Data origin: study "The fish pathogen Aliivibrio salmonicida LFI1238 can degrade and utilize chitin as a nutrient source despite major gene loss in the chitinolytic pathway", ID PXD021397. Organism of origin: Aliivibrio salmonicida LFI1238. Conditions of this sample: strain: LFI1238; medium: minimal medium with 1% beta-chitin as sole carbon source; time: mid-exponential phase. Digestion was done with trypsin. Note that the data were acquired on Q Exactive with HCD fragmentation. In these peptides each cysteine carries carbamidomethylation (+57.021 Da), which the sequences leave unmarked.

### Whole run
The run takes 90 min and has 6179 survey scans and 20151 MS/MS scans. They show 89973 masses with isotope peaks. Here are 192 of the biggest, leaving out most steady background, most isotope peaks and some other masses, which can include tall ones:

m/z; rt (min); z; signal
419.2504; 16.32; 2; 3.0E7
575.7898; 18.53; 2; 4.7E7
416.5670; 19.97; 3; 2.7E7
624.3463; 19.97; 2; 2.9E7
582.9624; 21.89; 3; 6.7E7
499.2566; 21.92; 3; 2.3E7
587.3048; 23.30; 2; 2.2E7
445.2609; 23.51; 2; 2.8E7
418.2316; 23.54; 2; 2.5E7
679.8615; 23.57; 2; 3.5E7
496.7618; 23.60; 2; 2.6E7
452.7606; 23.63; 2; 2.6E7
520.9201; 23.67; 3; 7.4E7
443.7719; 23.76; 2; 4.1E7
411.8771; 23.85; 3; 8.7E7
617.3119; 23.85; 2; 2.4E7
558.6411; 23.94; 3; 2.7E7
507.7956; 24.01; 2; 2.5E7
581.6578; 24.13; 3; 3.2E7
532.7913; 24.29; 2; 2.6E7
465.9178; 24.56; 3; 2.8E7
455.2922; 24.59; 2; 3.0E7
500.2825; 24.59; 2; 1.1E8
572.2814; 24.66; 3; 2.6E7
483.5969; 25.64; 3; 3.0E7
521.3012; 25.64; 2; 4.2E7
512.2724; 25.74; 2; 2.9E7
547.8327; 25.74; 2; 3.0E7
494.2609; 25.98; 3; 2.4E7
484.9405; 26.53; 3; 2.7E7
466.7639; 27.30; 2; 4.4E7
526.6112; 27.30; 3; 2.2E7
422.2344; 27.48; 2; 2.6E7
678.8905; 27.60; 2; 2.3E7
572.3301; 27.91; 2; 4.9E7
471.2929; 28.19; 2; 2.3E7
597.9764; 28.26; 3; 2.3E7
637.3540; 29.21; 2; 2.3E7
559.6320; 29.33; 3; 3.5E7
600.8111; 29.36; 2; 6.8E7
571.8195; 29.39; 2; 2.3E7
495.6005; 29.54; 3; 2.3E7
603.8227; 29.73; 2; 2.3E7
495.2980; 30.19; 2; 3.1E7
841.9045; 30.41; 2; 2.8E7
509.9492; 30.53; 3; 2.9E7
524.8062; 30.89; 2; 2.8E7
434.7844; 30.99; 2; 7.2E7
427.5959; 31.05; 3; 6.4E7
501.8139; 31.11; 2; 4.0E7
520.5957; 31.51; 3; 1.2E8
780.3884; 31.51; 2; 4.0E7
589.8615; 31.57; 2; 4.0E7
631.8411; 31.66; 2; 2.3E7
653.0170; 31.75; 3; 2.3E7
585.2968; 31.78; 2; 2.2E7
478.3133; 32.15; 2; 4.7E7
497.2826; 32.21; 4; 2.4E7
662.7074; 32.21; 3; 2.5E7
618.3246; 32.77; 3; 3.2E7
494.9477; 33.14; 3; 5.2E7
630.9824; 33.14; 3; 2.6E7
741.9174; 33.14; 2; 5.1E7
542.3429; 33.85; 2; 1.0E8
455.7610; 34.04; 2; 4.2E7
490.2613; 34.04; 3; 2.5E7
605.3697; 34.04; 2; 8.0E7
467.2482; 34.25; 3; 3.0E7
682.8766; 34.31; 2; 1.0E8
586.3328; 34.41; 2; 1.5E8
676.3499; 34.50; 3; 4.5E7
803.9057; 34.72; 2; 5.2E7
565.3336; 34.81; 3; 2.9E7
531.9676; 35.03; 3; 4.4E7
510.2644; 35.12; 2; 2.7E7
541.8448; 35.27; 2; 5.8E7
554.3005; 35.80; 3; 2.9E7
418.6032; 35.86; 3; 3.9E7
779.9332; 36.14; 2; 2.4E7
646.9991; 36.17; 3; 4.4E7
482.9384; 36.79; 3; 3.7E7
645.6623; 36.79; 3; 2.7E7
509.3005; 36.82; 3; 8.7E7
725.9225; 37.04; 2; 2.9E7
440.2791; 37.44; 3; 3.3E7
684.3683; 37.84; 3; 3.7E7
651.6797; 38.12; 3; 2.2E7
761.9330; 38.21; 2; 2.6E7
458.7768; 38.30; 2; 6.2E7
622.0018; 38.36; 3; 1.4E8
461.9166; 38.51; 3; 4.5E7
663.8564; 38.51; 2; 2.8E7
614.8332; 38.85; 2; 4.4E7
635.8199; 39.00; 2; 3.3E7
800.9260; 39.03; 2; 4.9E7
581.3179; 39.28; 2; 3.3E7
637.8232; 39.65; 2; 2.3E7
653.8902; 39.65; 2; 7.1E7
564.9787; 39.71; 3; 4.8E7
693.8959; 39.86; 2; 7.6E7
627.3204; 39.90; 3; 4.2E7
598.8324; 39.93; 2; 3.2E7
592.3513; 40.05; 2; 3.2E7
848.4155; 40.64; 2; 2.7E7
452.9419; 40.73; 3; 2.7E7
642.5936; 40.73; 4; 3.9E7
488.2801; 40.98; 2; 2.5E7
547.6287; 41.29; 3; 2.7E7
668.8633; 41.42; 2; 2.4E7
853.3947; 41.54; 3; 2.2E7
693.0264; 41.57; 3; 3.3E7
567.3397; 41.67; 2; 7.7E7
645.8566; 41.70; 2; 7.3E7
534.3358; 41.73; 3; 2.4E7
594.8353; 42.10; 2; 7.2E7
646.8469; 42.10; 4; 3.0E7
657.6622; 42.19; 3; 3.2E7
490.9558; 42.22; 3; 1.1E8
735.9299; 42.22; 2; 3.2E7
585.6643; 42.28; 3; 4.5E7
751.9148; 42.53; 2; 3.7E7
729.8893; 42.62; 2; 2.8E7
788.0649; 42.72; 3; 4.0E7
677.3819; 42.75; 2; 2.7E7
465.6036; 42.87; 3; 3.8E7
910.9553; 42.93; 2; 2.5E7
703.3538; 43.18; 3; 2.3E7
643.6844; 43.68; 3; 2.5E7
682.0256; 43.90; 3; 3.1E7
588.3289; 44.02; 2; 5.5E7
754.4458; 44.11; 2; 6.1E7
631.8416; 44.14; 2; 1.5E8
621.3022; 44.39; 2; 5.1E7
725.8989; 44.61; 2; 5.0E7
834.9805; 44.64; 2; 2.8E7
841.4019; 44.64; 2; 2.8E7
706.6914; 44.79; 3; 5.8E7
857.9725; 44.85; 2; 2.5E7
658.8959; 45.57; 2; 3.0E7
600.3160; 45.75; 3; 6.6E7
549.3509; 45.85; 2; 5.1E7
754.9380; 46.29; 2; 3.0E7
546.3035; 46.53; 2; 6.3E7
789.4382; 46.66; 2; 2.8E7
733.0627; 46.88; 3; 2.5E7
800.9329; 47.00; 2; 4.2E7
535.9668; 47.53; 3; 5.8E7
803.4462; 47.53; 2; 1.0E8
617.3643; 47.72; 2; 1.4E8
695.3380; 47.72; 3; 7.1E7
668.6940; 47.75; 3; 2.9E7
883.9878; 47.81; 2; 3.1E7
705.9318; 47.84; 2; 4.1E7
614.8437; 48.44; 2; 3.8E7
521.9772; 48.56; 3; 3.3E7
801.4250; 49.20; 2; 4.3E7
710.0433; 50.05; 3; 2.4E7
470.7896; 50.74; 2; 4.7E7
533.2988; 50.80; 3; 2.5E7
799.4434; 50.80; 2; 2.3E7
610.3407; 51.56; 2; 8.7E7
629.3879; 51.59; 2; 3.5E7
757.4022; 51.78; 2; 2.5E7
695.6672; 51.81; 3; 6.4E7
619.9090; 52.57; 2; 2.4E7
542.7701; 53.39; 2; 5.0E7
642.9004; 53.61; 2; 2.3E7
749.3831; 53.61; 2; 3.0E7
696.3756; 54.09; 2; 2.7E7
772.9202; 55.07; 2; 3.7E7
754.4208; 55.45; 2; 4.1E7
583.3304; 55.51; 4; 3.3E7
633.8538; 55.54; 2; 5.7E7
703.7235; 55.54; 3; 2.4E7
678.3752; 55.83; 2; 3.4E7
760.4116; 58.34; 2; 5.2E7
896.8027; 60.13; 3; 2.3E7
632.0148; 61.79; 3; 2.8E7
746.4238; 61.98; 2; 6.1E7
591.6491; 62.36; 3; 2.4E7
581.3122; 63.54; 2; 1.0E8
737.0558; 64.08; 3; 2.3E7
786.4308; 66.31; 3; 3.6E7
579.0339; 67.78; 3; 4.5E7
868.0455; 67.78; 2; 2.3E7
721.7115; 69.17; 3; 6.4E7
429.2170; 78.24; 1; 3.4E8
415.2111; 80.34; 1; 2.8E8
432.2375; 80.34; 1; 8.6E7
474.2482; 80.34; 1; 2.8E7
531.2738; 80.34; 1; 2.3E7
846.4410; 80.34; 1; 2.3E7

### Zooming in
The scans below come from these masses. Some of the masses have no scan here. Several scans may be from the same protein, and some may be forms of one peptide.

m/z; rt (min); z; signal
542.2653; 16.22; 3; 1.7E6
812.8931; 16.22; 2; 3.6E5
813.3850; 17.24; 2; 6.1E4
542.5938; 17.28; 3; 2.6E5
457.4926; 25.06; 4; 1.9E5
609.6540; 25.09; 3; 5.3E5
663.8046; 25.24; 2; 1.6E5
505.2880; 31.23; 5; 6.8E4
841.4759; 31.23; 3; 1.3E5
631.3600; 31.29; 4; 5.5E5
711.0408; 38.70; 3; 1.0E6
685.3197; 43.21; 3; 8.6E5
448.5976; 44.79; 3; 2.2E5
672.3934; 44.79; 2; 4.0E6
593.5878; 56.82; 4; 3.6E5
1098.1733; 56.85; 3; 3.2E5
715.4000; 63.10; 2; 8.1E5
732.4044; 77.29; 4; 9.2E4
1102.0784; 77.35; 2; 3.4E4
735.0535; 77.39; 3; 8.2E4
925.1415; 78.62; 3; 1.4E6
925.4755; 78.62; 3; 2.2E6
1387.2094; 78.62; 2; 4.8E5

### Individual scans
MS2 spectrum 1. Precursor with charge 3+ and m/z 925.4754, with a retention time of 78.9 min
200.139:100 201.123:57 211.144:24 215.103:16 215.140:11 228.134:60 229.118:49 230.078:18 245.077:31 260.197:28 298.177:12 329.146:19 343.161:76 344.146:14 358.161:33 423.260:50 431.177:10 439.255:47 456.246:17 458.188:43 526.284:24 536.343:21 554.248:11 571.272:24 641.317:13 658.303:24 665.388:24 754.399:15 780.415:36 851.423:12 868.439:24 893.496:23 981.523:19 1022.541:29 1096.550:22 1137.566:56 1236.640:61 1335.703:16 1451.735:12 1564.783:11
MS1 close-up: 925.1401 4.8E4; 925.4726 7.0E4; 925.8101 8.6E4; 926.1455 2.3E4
Peptide candidates:
* NIDLDSPLIDINDVVDELDELYLK selected as M+1 - 0.99
From: L-2,4-diaminobutyrate decarboxylase (VSAL_I0134, B6EP92)
Identified fragments:
200.139 100 a2
201.123 57 internal ID-CO
211.144 24 internal PL
215.103 16 internal DV
215.140 11 unknown
228.134 60 b2
229.118 49 internal ID
230.078 18 internal ND
245.077 31 internal DE
260.197 28 y2
298.177 12 internal SPL
329.146 19 internal NDV
343.161 76 b3
344.146 14 internal DLD
358.161 33 internal DEL
423.260 50 y3
431.177 10 internal DLDS
439.255 47 internal PLID
456.246 17 b4
458.188 43 internal DIND
526.284 24 unknown
536.343 21 y4
554.248 11 b5-NH3
571.272 24 b5
641.317 13 unknown
658.303 24 b6
665.388 24 y5
754.399 15 unknown
780.415 36 y6
851.423 12 b8-NH3
868.439 24 b8
893.496 23 y7
981.523 19 b9
1022.541 29 y8
1096.550 22 b10
1137.566 56 y9
1236.640 61 y10
1335.703 16 y11
1451.735 12 unknown
1564.783 11 y13

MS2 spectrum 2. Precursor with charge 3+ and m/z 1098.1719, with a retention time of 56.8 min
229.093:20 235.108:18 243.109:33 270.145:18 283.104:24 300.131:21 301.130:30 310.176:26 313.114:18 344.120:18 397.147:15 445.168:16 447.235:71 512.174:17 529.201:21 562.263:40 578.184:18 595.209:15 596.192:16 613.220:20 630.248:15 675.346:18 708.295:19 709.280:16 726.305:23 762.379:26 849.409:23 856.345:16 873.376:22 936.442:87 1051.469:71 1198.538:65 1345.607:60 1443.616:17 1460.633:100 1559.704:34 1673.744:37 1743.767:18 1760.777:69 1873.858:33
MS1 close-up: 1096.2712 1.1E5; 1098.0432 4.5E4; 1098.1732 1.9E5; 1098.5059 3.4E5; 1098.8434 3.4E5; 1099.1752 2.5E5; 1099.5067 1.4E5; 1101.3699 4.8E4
Peptide candidates:
* NANNDTLFNQSSLLSNVDFFDSSSLDHYK - 0.99
From: L-2,4-diaminobutyrate decarboxylase (VSAL_I0134, B6EP92)
Identified fragments:
229.093 20 internal NN
235.108 18 unknown
243.109 33 internal NQ
270.145 18 unknown
283.104 24 b3-NH3
300.131 21 b3
301.130 30 internal HY
310.176 26 y2
313.114 18 unknown
344.120 18 internal NND
397.147 15 b4-NH3
445.168 16 internal NNDT
447.235 71 y3
512.174 17 b5-NH3
529.201 21 b5
562.263 40 y4
578.184 18 unknown
595.209 15 unknown
596.192 16 unknown
613.220 20 b6-NH3
630.248 15 b6
675.346 18 y5
708.295 19 unknown
709.280 16 unknown
726.305 23 b7-NH3
762.379 26 y6
849.409 23 y7
856.345 16 unknown
873.376 22 b8-NH3
936.442 87 y8
1051.469 71 y9
1198.538 65 y10
1345.607 60 y11
1443.616 17 y12-NH3
1460.633 100 y12
1559.704 34 y13
1673.744 37 y14
1743.767 18 unknown
1760.777 69 y15
1873.858 33 y16

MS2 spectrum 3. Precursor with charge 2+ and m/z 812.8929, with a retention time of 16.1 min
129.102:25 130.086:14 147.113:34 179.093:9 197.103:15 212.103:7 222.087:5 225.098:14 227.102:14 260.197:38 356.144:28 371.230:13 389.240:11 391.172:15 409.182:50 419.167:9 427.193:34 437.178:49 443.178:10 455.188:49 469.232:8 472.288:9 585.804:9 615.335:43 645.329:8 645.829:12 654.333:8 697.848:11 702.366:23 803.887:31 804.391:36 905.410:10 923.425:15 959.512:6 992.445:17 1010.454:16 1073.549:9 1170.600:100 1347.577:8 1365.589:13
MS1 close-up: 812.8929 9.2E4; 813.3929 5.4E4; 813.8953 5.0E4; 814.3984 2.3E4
Peptide candidates:
* ETSHPNSGISPEELK - 0.99
From: L-2,4-diaminobutyrate decarboxylase (VSAL_I0134, B6EP92)
Identified fragments:
129.102 25 y1-H2O
130.086 14 y1-NH3
147.113 34 y1
179.093 9 unknown
197.103 15 internal SH-CO
212.103 7 internal PN
222.087 5 unknown
225.098 14 internal SH
227.102 14 internal PE
260.197 38 y2
356.144 28 internal PEE
371.230 13 y3-H2O
389.240 11 y3
391.172 15 unknown
409.182 50 unknown
419.167 9 unknown
427.193 34 a4
437.178 49 b4-H2O
443.178 10 internal SPEE
455.188 49 b4
469.232 8 internal PEEL
472.288 9 unknown
585.804 9 y11²⁺
615.335 43 y5
645.329 8 y12-H2O²⁺
645.829 12 y12-H2O²⁺+i
654.333 8 y12²⁺
697.848 11 y13²⁺
702.366 23 y6
803.887 31 p-H2O²⁺
804.391 36 p-H2O²⁺+i
905.410 10 b9-H2O
923.425 15 b9
959.512 6 y9
992.445 17 b10-H2O
1010.454 16 b10
1073.549 9 y10
1170.600 100 y11
1347.577 8 b13-H2O
1365.589 13 b13

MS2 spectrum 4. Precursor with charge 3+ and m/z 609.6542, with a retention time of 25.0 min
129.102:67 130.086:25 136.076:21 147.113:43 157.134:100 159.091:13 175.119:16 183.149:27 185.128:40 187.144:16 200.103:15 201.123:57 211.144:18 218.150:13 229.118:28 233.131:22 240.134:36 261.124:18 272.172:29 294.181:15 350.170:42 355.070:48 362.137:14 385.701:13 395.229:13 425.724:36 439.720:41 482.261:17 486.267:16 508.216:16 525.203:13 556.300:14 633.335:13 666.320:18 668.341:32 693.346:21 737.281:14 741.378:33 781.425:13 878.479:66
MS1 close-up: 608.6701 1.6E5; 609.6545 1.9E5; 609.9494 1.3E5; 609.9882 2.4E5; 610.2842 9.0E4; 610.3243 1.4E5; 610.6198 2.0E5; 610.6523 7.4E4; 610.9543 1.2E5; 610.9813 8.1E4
Peptide candidates:
* AIEKPSDHAPIWSTFK - 0.99
From: Exodeoxyribonuclease III (xthA, B6EH65)
Identified fragments:
129.102 67 y1-H2O
130.086 25 y1-NH3
136.076 21 unknown
147.113 43 y1
157.134 100 a2
159.091 13 W immonium
175.119 16 unknown
183.149 27 internal PI-CO
185.128 40 b2
187.144 16 unknown
200.103 15 unknown
201.123 57 unknown
211.144 18 internal PI
218.150 13 unknown
229.118 28 unknown
233.131 22 unknown
240.134 36 unknown
261.124 18 unknown
272.172 29 unknown
294.181 15 y2
350.170 42 unknown
355.070 48 unknown
362.137 14 unknown
385.701 13 unknown
395.229 13 y3
425.724 36 unknown
439.720 41 b8²⁺
482.261 17 y4
486.267 16 unknown
508.216 16 internal PSDHA
525.203 13 unknown
556.300 14 unknown
633.335 13 unknown
666.320 18 unknown
668.341 32 y5
693.346 21 y12²⁺
737.281 14 unknown
741.378 33 b7
781.425 13 y6
878.479 66 y7

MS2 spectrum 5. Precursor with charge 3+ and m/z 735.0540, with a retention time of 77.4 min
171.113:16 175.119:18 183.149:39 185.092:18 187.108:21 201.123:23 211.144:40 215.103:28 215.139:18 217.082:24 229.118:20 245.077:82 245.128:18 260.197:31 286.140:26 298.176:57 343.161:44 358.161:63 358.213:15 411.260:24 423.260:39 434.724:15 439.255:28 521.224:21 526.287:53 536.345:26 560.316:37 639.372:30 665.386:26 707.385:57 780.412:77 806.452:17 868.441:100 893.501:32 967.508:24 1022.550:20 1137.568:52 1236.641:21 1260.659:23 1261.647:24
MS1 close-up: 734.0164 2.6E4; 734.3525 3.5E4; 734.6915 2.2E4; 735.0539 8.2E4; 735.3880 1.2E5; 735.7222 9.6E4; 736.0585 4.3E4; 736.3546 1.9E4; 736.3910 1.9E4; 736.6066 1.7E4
Peptide candidates:
* SPLIDINDVVDELDELYLK - 0.99
From: L-2,4-diaminobutyrate decarboxylase (VSAL_I0134, B6EP92)
Identified fragments:
171.113 16 unknown
175.119 18 unknown
183.149 39 internal PL-CO
185.092 18 b2
187.108 21 internal DV-CO
201.123 23 internal ID-CO
211.144 40 internal PL
215.103 28 internal DV
215.139 18 unknown
217.082 24 internal DE-CO
229.118 20 internal ID
245.077 82 internal DE
245.128 18 unknown
260.197 31 y2
286.140 26 unknown
298.176 57 b3
343.161 44 internal DIN
358.161 63 internal DEL
358.213 15 unknown
411.260 24 b4
423.260 39 y3
434.724 15 unknown
439.255 28 internal PLID
521.224 21 internal DELY
526.287 53 b5
536.345 26 y4
560.316 37 unknown
639.372 30 b6
665.386 26 y5
707.385 57 unknown
780.412 77 y6
806.452 17 unknown
868.441 100 b8
893.501 32 y7
967.508 24 b9
1022.550 20 y8
1137.568 52 y9
1236.641 21 y10
1260.659 23 unknown
1261.647 24 unknown

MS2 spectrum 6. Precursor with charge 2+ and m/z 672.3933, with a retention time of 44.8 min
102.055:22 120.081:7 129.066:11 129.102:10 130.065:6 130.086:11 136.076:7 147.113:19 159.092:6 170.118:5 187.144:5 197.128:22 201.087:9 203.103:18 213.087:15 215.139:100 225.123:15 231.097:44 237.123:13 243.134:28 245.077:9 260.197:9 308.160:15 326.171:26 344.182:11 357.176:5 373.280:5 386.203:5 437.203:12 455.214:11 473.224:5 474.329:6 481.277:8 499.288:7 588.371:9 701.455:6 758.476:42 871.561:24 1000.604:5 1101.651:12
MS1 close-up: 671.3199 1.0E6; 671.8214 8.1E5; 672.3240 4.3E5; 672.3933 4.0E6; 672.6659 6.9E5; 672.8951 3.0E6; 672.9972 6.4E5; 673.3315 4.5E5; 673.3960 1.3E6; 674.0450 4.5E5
Peptide candidates:
* EITELGLNTLIK - 0.99
From: L-2,4-diaminobutyrate decarboxylase (VSAL_I0134, B6EP92)
Identified fragments:
102.055 22 a1
120.081 7 unknown
129.066 11 unknown
129.102 10 y1-H2O
130.065 6 unknown
130.086 11 y1-NH3
136.076 7 unknown
147.113 19 y1
159.092 6 unknown
170.118 5 unknown
187.144 5 unknown
197.128 22 unknown
201.087 9 unknown
203.103 18 internal TE-CO
213.087 15 internal TE-H2O
215.139 100 a2
225.123 15 b2-H2O
231.097 44 internal TE
237.123 13 unknown
243.134 28 b2
245.077 9 unknown
260.197 9 y2
308.160 15 unknown
326.171 26 b3-H2O
344.182 11 b3
357.176 5 unknown
373.280 5 y3
386.203 5 internal GLNT
437.203 12 unknown
455.214 11 b4-H2O
473.224 5 b4
474.329 6 y4
481.277 8 unknown
499.288 7 unknown
588.371 9 y5
701.455 6 y6
758.476 42 y7
871.561 24 y8
1000.604 5 y9
1101.651 12 y10

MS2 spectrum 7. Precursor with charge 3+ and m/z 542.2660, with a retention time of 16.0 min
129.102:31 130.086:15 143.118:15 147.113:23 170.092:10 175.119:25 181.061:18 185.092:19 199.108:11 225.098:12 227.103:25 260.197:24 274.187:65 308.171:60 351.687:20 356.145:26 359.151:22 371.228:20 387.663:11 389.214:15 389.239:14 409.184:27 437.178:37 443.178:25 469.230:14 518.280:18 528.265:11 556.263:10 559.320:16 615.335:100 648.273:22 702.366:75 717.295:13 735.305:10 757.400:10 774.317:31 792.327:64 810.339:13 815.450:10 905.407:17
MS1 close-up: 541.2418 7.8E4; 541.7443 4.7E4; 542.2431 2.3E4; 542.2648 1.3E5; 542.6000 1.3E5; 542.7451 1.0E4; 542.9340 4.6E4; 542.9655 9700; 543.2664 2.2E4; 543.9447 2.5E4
The same neutral mass as scan 3, at another charge and at about the same time. The peaks in common include that scan's y1, y2, y3, y5 and y6.
Peptide candidates:
* ETSHPNSGISPEELK - 0.99
From: L-2,4-diaminobutyrate decarboxylase (VSAL_I0134, B6EP92)
Identified fragments:
129.102 31 y1-H2O
130.086 15 y1-NH3
143.118 15 unknown
147.113 23 y1
170.092 10 unknown
175.119 25 unknown
181.061 18 unknown
185.092 19 internal SP
199.108 11 internal PE-CO
225.098 12 internal SH
227.103 25 internal PE
260.197 24 y2
274.187 65 unknown
308.171 60 y5²⁺
351.687 20 y6²⁺
356.145 26 internal PEE
359.151 22 unknown
371.228 20 y3-H2O
387.663 11 unknown
389.214 15 unknown
389.239 14 y3
409.184 27 unknown
437.178 37 b4-H2O
443.178 25 internal SPEE
469.230 14 internal PEEL
518.280 18 y4
528.265 11 unknown
556.263 10 unknown
559.320 16 unknown
615.335 100 y5
648.273 22 b6-H2O
702.366 75 y6
717.295 13 unknown
735.305 10 b7-H2O
757.400 10 unknown
774.317 31 unknown
792.327 64 b8-H2O
810.339 13 b8
815.450 10 y7
905.407 17 b9-H2O

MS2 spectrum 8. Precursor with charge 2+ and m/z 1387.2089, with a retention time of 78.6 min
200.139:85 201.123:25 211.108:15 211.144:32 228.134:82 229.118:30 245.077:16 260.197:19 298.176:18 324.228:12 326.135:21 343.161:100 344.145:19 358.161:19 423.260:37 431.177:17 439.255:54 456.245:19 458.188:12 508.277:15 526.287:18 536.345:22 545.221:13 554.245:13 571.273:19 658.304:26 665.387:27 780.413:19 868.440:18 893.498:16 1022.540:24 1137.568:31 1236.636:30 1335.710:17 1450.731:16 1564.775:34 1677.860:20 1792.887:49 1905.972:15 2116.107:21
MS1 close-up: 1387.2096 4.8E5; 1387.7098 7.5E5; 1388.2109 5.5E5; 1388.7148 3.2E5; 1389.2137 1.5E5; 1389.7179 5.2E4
Against scan 5, this peptide measures about 570.26 Da heavier. Shared peaks include that scan's y3, y4, y5, y6, y7, y8, y9 and y10. Shifted by that mass: scan 5's b3 to 868.440 (b8 here).
Peptide candidates:
* NIDLDSPLIDINDVVDELDELYLK - 0.99
From: L-2,4-diaminobutyrate decarboxylase (VSAL_I0134, B6EP92)
Identified fragments:
200.139 85 a2
201.123 25 internal ID-CO
211.108 15 b2-NH3
211.144 32 internal PL
228.134 82 b2
229.118 30 internal ID
245.077 16 internal DE
260.197 19 y2
298.176 18 internal SPL
324.228 12 internal PLI
326.135 21 b3-NH3
343.161 100 b3
344.145 19 internal DLD
358.161 19 internal DEL
423.260 37 y3
431.177 17 internal DLDS
439.255 54 internal PLID
456.245 19 b4
458.188 12 internal DIND
508.277 15 unknown
526.287 18 unknown
536.345 22 y4
545.221 13 unknown
554.245 13 b5-NH3
571.273 19 b5
658.304 26 b6
665.387 27 y5
780.413 19 y6
868.440 18 b8
893.498 16 y7
1022.540 24 y8
1137.568 31 y9
1236.636 30 y10
1335.710 17 y11
1450.731 16 y12
1564.775 34 y13
1677.860 20 y14
1792.887 49 y15
1905.972 15 y16
2116.107 21 y18

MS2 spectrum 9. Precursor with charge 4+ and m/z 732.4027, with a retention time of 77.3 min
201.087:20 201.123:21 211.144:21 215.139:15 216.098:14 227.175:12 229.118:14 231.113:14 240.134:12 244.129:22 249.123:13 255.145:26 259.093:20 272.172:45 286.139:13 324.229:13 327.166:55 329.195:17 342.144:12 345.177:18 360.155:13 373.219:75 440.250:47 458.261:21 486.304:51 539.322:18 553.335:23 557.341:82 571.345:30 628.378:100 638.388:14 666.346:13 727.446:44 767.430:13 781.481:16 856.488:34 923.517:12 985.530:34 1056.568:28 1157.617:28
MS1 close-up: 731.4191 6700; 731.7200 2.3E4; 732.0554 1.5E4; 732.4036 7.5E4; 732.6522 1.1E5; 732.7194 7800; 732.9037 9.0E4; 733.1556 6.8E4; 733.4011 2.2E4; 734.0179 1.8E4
Peptide candidates: unidentified

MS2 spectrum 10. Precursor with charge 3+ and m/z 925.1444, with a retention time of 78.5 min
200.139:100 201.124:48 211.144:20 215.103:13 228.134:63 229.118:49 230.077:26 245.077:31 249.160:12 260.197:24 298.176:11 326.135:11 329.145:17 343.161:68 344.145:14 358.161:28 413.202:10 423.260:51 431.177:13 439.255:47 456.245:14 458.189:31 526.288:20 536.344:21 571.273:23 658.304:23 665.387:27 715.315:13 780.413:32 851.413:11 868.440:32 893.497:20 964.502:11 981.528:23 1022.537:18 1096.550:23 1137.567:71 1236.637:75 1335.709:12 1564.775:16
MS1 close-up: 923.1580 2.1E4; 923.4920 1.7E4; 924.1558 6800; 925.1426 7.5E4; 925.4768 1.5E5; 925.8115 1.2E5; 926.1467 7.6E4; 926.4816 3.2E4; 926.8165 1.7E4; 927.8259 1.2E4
The same neutral mass as scan 8, at another charge and at about the same time. Shared peaks include scan 8's y5, y6, y7, y8, y9, y10, y11 and y13.
Peptide candidates:
* NIDLDSPLIDINDVVDELDELYLK - 0.99
From: L-2,4-diaminobutyrate decarboxylase (VSAL_I0134, B6EP92)
Identified fragments:
200.139 100 a2
201.124 48 internal ID-CO
211.144 20 internal PL
215.103 13 internal DV
228.134 63 b2
229.118 49 internal ID
230.077 26 internal ND
245.077 31 internal DE
249.160 12 unknown
260.197 24 y2
298.176 11 internal SPL
326.135 11 b3-NH3
329.145 17 internal NDV
343.161 68 b3
344.145 14 internal DLD
358.161 28 internal DEL
413.202 10 internal LDSP
423.260 51 y3
431.177 13 internal DLDS
439.255 47 internal PLID
456.245 14 b4
458.189 31 internal DIND
526.288 20 unknown
536.344 21 y4
571.273 23 b5
658.304 23 b6
665.387 27 y5
715.315 13 unknown
780.413 32 y6
851.413 11 b8-NH3
868.440 32 b8
893.497 20 y7
964.502 11 b9-NH3
981.528 23 b9
1022.537 18 y8
1096.550 23 b10
1137.567 71 y9
1236.637 75 y10
1335.709 12 y11
1564.775 16 y13

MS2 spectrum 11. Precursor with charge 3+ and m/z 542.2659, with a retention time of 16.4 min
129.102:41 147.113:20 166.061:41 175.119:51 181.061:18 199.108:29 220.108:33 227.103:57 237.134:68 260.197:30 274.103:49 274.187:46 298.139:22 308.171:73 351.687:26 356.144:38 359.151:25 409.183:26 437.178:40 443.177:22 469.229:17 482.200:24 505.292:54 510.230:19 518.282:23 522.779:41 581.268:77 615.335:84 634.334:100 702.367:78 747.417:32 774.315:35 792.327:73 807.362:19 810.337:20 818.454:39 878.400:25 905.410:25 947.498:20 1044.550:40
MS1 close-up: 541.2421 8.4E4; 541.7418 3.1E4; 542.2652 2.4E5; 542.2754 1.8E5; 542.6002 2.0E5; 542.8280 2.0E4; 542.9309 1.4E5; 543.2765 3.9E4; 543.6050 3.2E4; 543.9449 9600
Same precursor as scan 7 and at about the same time. The peaks in common include that scan's b8, y1, y2, y4, y5, y5²⁺, y6 and y6²⁺.
Peptide candidates:
* ETSHPNSGISPEELK - 0.90
From: L-2,4-diaminobutyrate decarboxylase (VSAL_I0134, B6EP92)
Identified fragments:
129.102 41 y1-H2O
147.113 20 y1
166.061 41 unknown
175.119 51 unknown
181.061 18 unknown
199.108 29 unknown
220.108 33 unknown
227.103 57 unknown
237.134 68 unknown
260.197 30 y2
274.103 49 unknown
274.187 46 unknown
298.139 22 unknown
308.171 73 y5²⁺
351.687 26 y6²⁺
356.144 38 internal PEE
359.151 25 unknown
409.183 26 unknown
437.178 40 b4-H2O
443.177 22 internal SPEE
469.229 17 internal PEEL
482.200 24 unknown
505.292 54 unknown
510.230 19 unknown
518.282 23 y4
522.779 41 unknown
581.268 77 unknown
615.335 84 y5
634.334 100 unknown
702.367 78 y6
747.417 32 unknown
774.315 35 unknown
792.327 73 b8-H2O
807.362 19 unknown
810.337 20 b8
818.454 39 unknown
878.400 25 unknown
905.410 25 b9-H2O
947.498 20 unknown
1044.550 40 unknown

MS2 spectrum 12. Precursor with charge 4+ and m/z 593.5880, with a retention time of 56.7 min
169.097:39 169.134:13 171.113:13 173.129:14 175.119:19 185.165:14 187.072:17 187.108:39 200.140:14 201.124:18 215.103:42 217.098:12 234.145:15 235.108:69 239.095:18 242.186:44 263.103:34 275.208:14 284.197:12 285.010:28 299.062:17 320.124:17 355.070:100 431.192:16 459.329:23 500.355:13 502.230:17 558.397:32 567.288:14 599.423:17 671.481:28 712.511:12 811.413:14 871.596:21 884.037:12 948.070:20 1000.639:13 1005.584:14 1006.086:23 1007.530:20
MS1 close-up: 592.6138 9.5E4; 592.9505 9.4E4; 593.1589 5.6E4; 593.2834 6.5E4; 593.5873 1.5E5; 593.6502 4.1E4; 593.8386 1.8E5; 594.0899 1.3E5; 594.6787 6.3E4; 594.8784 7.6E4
Peptide candidates: none found

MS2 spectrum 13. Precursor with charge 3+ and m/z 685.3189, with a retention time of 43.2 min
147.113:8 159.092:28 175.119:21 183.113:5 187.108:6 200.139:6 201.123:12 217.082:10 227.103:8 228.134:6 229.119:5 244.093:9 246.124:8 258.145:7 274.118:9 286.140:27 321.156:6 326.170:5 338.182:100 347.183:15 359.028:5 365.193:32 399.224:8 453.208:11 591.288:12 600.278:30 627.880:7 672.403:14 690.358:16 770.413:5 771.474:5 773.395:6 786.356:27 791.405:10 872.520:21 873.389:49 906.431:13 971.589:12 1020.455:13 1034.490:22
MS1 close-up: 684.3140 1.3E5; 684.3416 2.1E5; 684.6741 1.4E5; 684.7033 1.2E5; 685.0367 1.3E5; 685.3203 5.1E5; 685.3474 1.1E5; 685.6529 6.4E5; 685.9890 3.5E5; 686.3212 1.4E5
Peptide candidates:
* NLHPEVTDQFSWFDYR - 0.99
From: Exodeoxyribonuclease III (xthA, B6EH65)
Identified fragments:
147.113 8 unknown
159.092 28 W immonium
175.119 21 y1
183.113 5 internal VT-H2O
187.108 6 unknown
200.139 6 a2
201.123 12 internal VT
217.082 10 internal TD
227.103 8 internal PE
228.134 6 b2
229.119 5 internal EV
244.093 9 internal DQ
246.124 8 internal SW-CO
258.145 7 unknown
274.118 9 internal SW
286.140 27 unknown
321.156 6 y2-NH3
326.170 5 internal PEV
338.182 100 y2
347.183 15 b3-H2O
359.028 5 unknown
365.193 32 b3
399.224 8 unknown
453.208 11 y3
591.288 12 b5
600.278 30 y4
627.880 7 unknown
672.403 14 unknown
690.358 16 b6
770.413 5 unknown
771.474 5 unknown
773.395 6 b7-H2O
786.356 27 y5
791.405 10 b7
872.520 21 unknown
873.389 49 y6
906.431 13 b8
971.589 12 unknown
1020.455 13 y7
1034.490 22 b9

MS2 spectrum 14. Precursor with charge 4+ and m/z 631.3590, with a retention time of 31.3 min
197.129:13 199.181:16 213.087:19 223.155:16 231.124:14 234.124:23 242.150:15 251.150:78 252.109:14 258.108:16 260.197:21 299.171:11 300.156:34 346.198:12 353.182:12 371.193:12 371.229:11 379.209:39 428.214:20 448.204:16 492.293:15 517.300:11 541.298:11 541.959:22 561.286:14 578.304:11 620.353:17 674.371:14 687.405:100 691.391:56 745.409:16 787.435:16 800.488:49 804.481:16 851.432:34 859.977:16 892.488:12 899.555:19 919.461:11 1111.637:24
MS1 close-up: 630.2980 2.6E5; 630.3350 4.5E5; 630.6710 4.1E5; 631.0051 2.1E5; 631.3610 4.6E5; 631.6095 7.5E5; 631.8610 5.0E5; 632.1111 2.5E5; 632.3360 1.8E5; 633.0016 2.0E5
Peptide candidates:
* LHQLQAIIDKHNPDVIGLQEIK - 0.99
From: Exodeoxyribonuclease III (xthA, B6EH65)
Identified fragments:
197.129 13 unknown
199.181 16 unknown
213.087 19 internal PD
223.155 16 a2
231.124 14 unknown
234.124 23 unknown
242.150 15 internal QL
251.150 78 b2
252.109 14 internal HN
258.108 16 internal QE
260.197 21 y2
299.171 11 internal GLQ
300.156 34 unknown
346.198 12 b6²⁺
353.182 12 internal LQE-H2O
371.193 12 internal LQE
371.229 11 y3-H2O
379.209 39 b3
428.214 20 internal GLQE
448.204 16 unknown
492.293 15 b4
517.300 11 y4
541.298 11 unknown
541.959 22 b14³⁺
561.286 14 unknown
578.304 11 unknown
620.353 17 b5
674.371 14 unknown
687.405 100 y6
691.391 56 b6
745.409 16 unknown
787.435 16 unknown
800.488 49 y7
804.481 16 b7
851.432 34 unknown
859.977 16 y15²⁺
892.488 12 unknown
899.555 19 y8
919.461 11 unknown
1111.637 24 y10

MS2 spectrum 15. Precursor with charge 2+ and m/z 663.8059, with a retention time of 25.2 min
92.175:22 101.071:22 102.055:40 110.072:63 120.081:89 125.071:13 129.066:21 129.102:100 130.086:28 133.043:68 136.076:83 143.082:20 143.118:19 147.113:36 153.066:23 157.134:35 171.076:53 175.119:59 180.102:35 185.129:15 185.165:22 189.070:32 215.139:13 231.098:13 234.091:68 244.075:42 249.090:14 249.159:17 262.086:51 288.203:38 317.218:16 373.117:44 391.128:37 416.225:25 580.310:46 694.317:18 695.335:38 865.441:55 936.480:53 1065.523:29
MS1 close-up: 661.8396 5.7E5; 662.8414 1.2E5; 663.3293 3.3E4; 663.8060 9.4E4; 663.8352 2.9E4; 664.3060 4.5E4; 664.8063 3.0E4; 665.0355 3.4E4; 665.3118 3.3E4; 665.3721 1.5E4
Peptide candidates:
* CTEAGIDYELR - 0.99
From: Exodeoxyribonuclease III (xthA, B6EH65)
Identified fragments:
92.175 22 unknown
101.071 22 internal AG-CO
102.055 40 E immonium
110.072 63 unknown
120.081 89 unknown
125.071 13 unknown
129.066 21 internal AG
129.102 100 unknown
130.086 28 unknown
133.043 68 a1
136.076 83 Y immonium
143.082 20 unknown
143.118 19 unknown
147.113 36 unknown
153.066 23 unknown
157.134 35 unknown
171.076 53 unknown
175.119 59 y1
180.102 35 unknown
185.129 15 unknown
185.165 22 unknown
189.070 32 unknown
215.139 13 unknown
231.098 13 internal TE
234.091 68 a2
244.075 42 b2-H2O
249.090 14 unknown
249.159 17 unknown
262.086 51 b2
288.203 38 y2
317.218 16 unknown
373.117 44 b3-H2O
391.128 37 b3
416.225 25 unknown
580.310 46 y4
694.317 18 unknown
695.335 38 y5
865.441 55 y7
936.480 53 y8
1065.523 29 y9

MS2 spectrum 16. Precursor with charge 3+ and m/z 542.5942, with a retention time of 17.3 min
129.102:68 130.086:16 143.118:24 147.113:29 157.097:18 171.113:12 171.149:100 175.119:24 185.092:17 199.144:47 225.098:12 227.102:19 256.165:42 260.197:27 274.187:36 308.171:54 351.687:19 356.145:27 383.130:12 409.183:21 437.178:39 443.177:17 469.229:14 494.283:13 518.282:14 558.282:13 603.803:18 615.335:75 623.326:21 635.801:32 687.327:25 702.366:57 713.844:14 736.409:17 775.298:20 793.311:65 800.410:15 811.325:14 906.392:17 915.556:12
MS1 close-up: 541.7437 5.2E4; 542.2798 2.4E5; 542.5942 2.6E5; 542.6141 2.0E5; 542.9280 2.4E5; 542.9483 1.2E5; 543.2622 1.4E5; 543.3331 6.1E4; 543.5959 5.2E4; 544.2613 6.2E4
Against scan 7, the neutral mass is about 0.98 Da heavier. Recurring here: scan 7's y1, y2, y4, y5, y5²⁺, y6 and y6²⁺. Moved by the same mass: that scan's b8 to 811.325.
Peptide candidates:
* ETSHPN(deam)SGISPEELK - 0.85
From: L-2,4-diaminobutyrate decarboxylase (VSAL_I0134, B6EP92)
Identified fragments:
129.102 68 y1-H2O
130.086 16 y1-NH3
143.118 24 unknown
147.113 29 y1
157.097 18 unknown
171.113 12 unknown
171.149 100 unknown
175.119 24 unknown
185.092 17 unknown
199.144 47 unknown
225.098 12 unknown
227.102 19 unknown
256.165 42 unknown
260.197 27 y2
274.187 36 unknown
308.171 54 y5²⁺
351.687 19 y6²⁺
356.145 27 internal PEE
383.130 12 unknown
409.183 21 unknown
437.178 39 b4-H2O
443.177 17 internal SPEE
469.229 14 internal PEEL
494.283 13 unknown
518.282 14 y4
558.282 13 unknown
603.803 18 unknown
615.335 75 y5
623.326 21 unknown
635.801 32 unknown
687.327 25 unknown
702.366 57 y6
713.844 14 unknown
736.409 17 unknown
775.298 20 unknown
793.311 65 b8-H2O
800.410 15 unknown
811.325 14 b8
906.392 17 b9-H2O
915.556 12 unknown

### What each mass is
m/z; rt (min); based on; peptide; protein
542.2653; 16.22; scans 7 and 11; ETSHPNSGISPEELK; L-2,4-diaminobutyrate decarboxylase (B6EP92)
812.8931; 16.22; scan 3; ETSHPNSGISPEELK; L-2,4-diaminobutyrate decarboxylase (B6EP92)
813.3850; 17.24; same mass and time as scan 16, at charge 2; ETSHPN(deam)SGISPEELK; L-2,4-diaminobutyrate decarboxylase (B6EP92)
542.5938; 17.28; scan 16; ETSHPN(deam)SGISPEELK; L-2,4-diaminobutyrate decarboxylase (B6EP92)
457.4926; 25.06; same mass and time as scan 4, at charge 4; AIEKPSDHAPIWSTFK; xthA
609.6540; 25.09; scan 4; AIEKPSDHAPIWSTFK; xthA
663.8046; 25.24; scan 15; CTEAGIDYELR; xthA
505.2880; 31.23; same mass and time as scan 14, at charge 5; LHQLQAIIDKHNPDVIGLQEIK; xthA
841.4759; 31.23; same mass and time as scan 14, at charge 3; LHQLQAIIDKHNPDVIGLQEIK; xthA
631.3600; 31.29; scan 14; LHQLQAIIDKHNPDVIGLQEIK; xthA
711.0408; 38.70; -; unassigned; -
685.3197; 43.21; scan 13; NLHPEVTDQFSWFDYR; xthA
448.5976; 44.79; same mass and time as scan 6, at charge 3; EITELGLNTLIK; L-2,4-diaminobutyrate decarboxylase (B6EP92)
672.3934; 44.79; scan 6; EITELGLNTLIK; L-2,4-diaminobutyrate decarboxylase (B6EP92)
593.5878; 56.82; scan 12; unassigned; -
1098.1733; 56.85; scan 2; NANNDTLFNQSSLLSNVDFFDSSSLDHYK; L-2,4-diaminobutyrate decarboxylase (B6EP92)
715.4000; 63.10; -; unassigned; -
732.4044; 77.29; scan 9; unassigned; -
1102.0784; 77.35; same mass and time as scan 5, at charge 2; SPLIDINDVVDELDELYLK; L-2,4-diaminobutyrate decarboxylase (B6EP92)
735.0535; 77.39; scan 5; SPLIDINDVVDELDELYLK; L-2,4-diaminobutyrate decarboxylase (B6EP92)
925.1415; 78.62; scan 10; NIDLDSPLIDINDVVDELDELYLK; L-2,4-diaminobutyrate decarboxylase (B6EP92)
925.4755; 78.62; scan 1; NIDLDSPLIDINDVVDELDELYLK selected as M+1; L-2,4-diaminobutyrate decarboxylase (B6EP92)
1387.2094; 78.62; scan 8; NIDLDSPLIDINDVVDELDELYLK; L-2,4-diaminobutyrate decarboxylase (B6EP92)

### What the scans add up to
- Scans 1, 2, 3, 5, 6, 7, 8, 10, 11 and 16: 5 peptides of L-2,4-diaminobutyrate decarboxylase (VSAL_I0134, B6EP92). These scans cover residues 9-49, 53-67 and 72-95 of its 515 residues.
- Scans 4, 13, 14 and 15: 4 peptides of Exodeoxyribonuclease III (xthA, B6EH65). These scans cover residues 15-36, 202-217 and 242-268 of its 268 residues.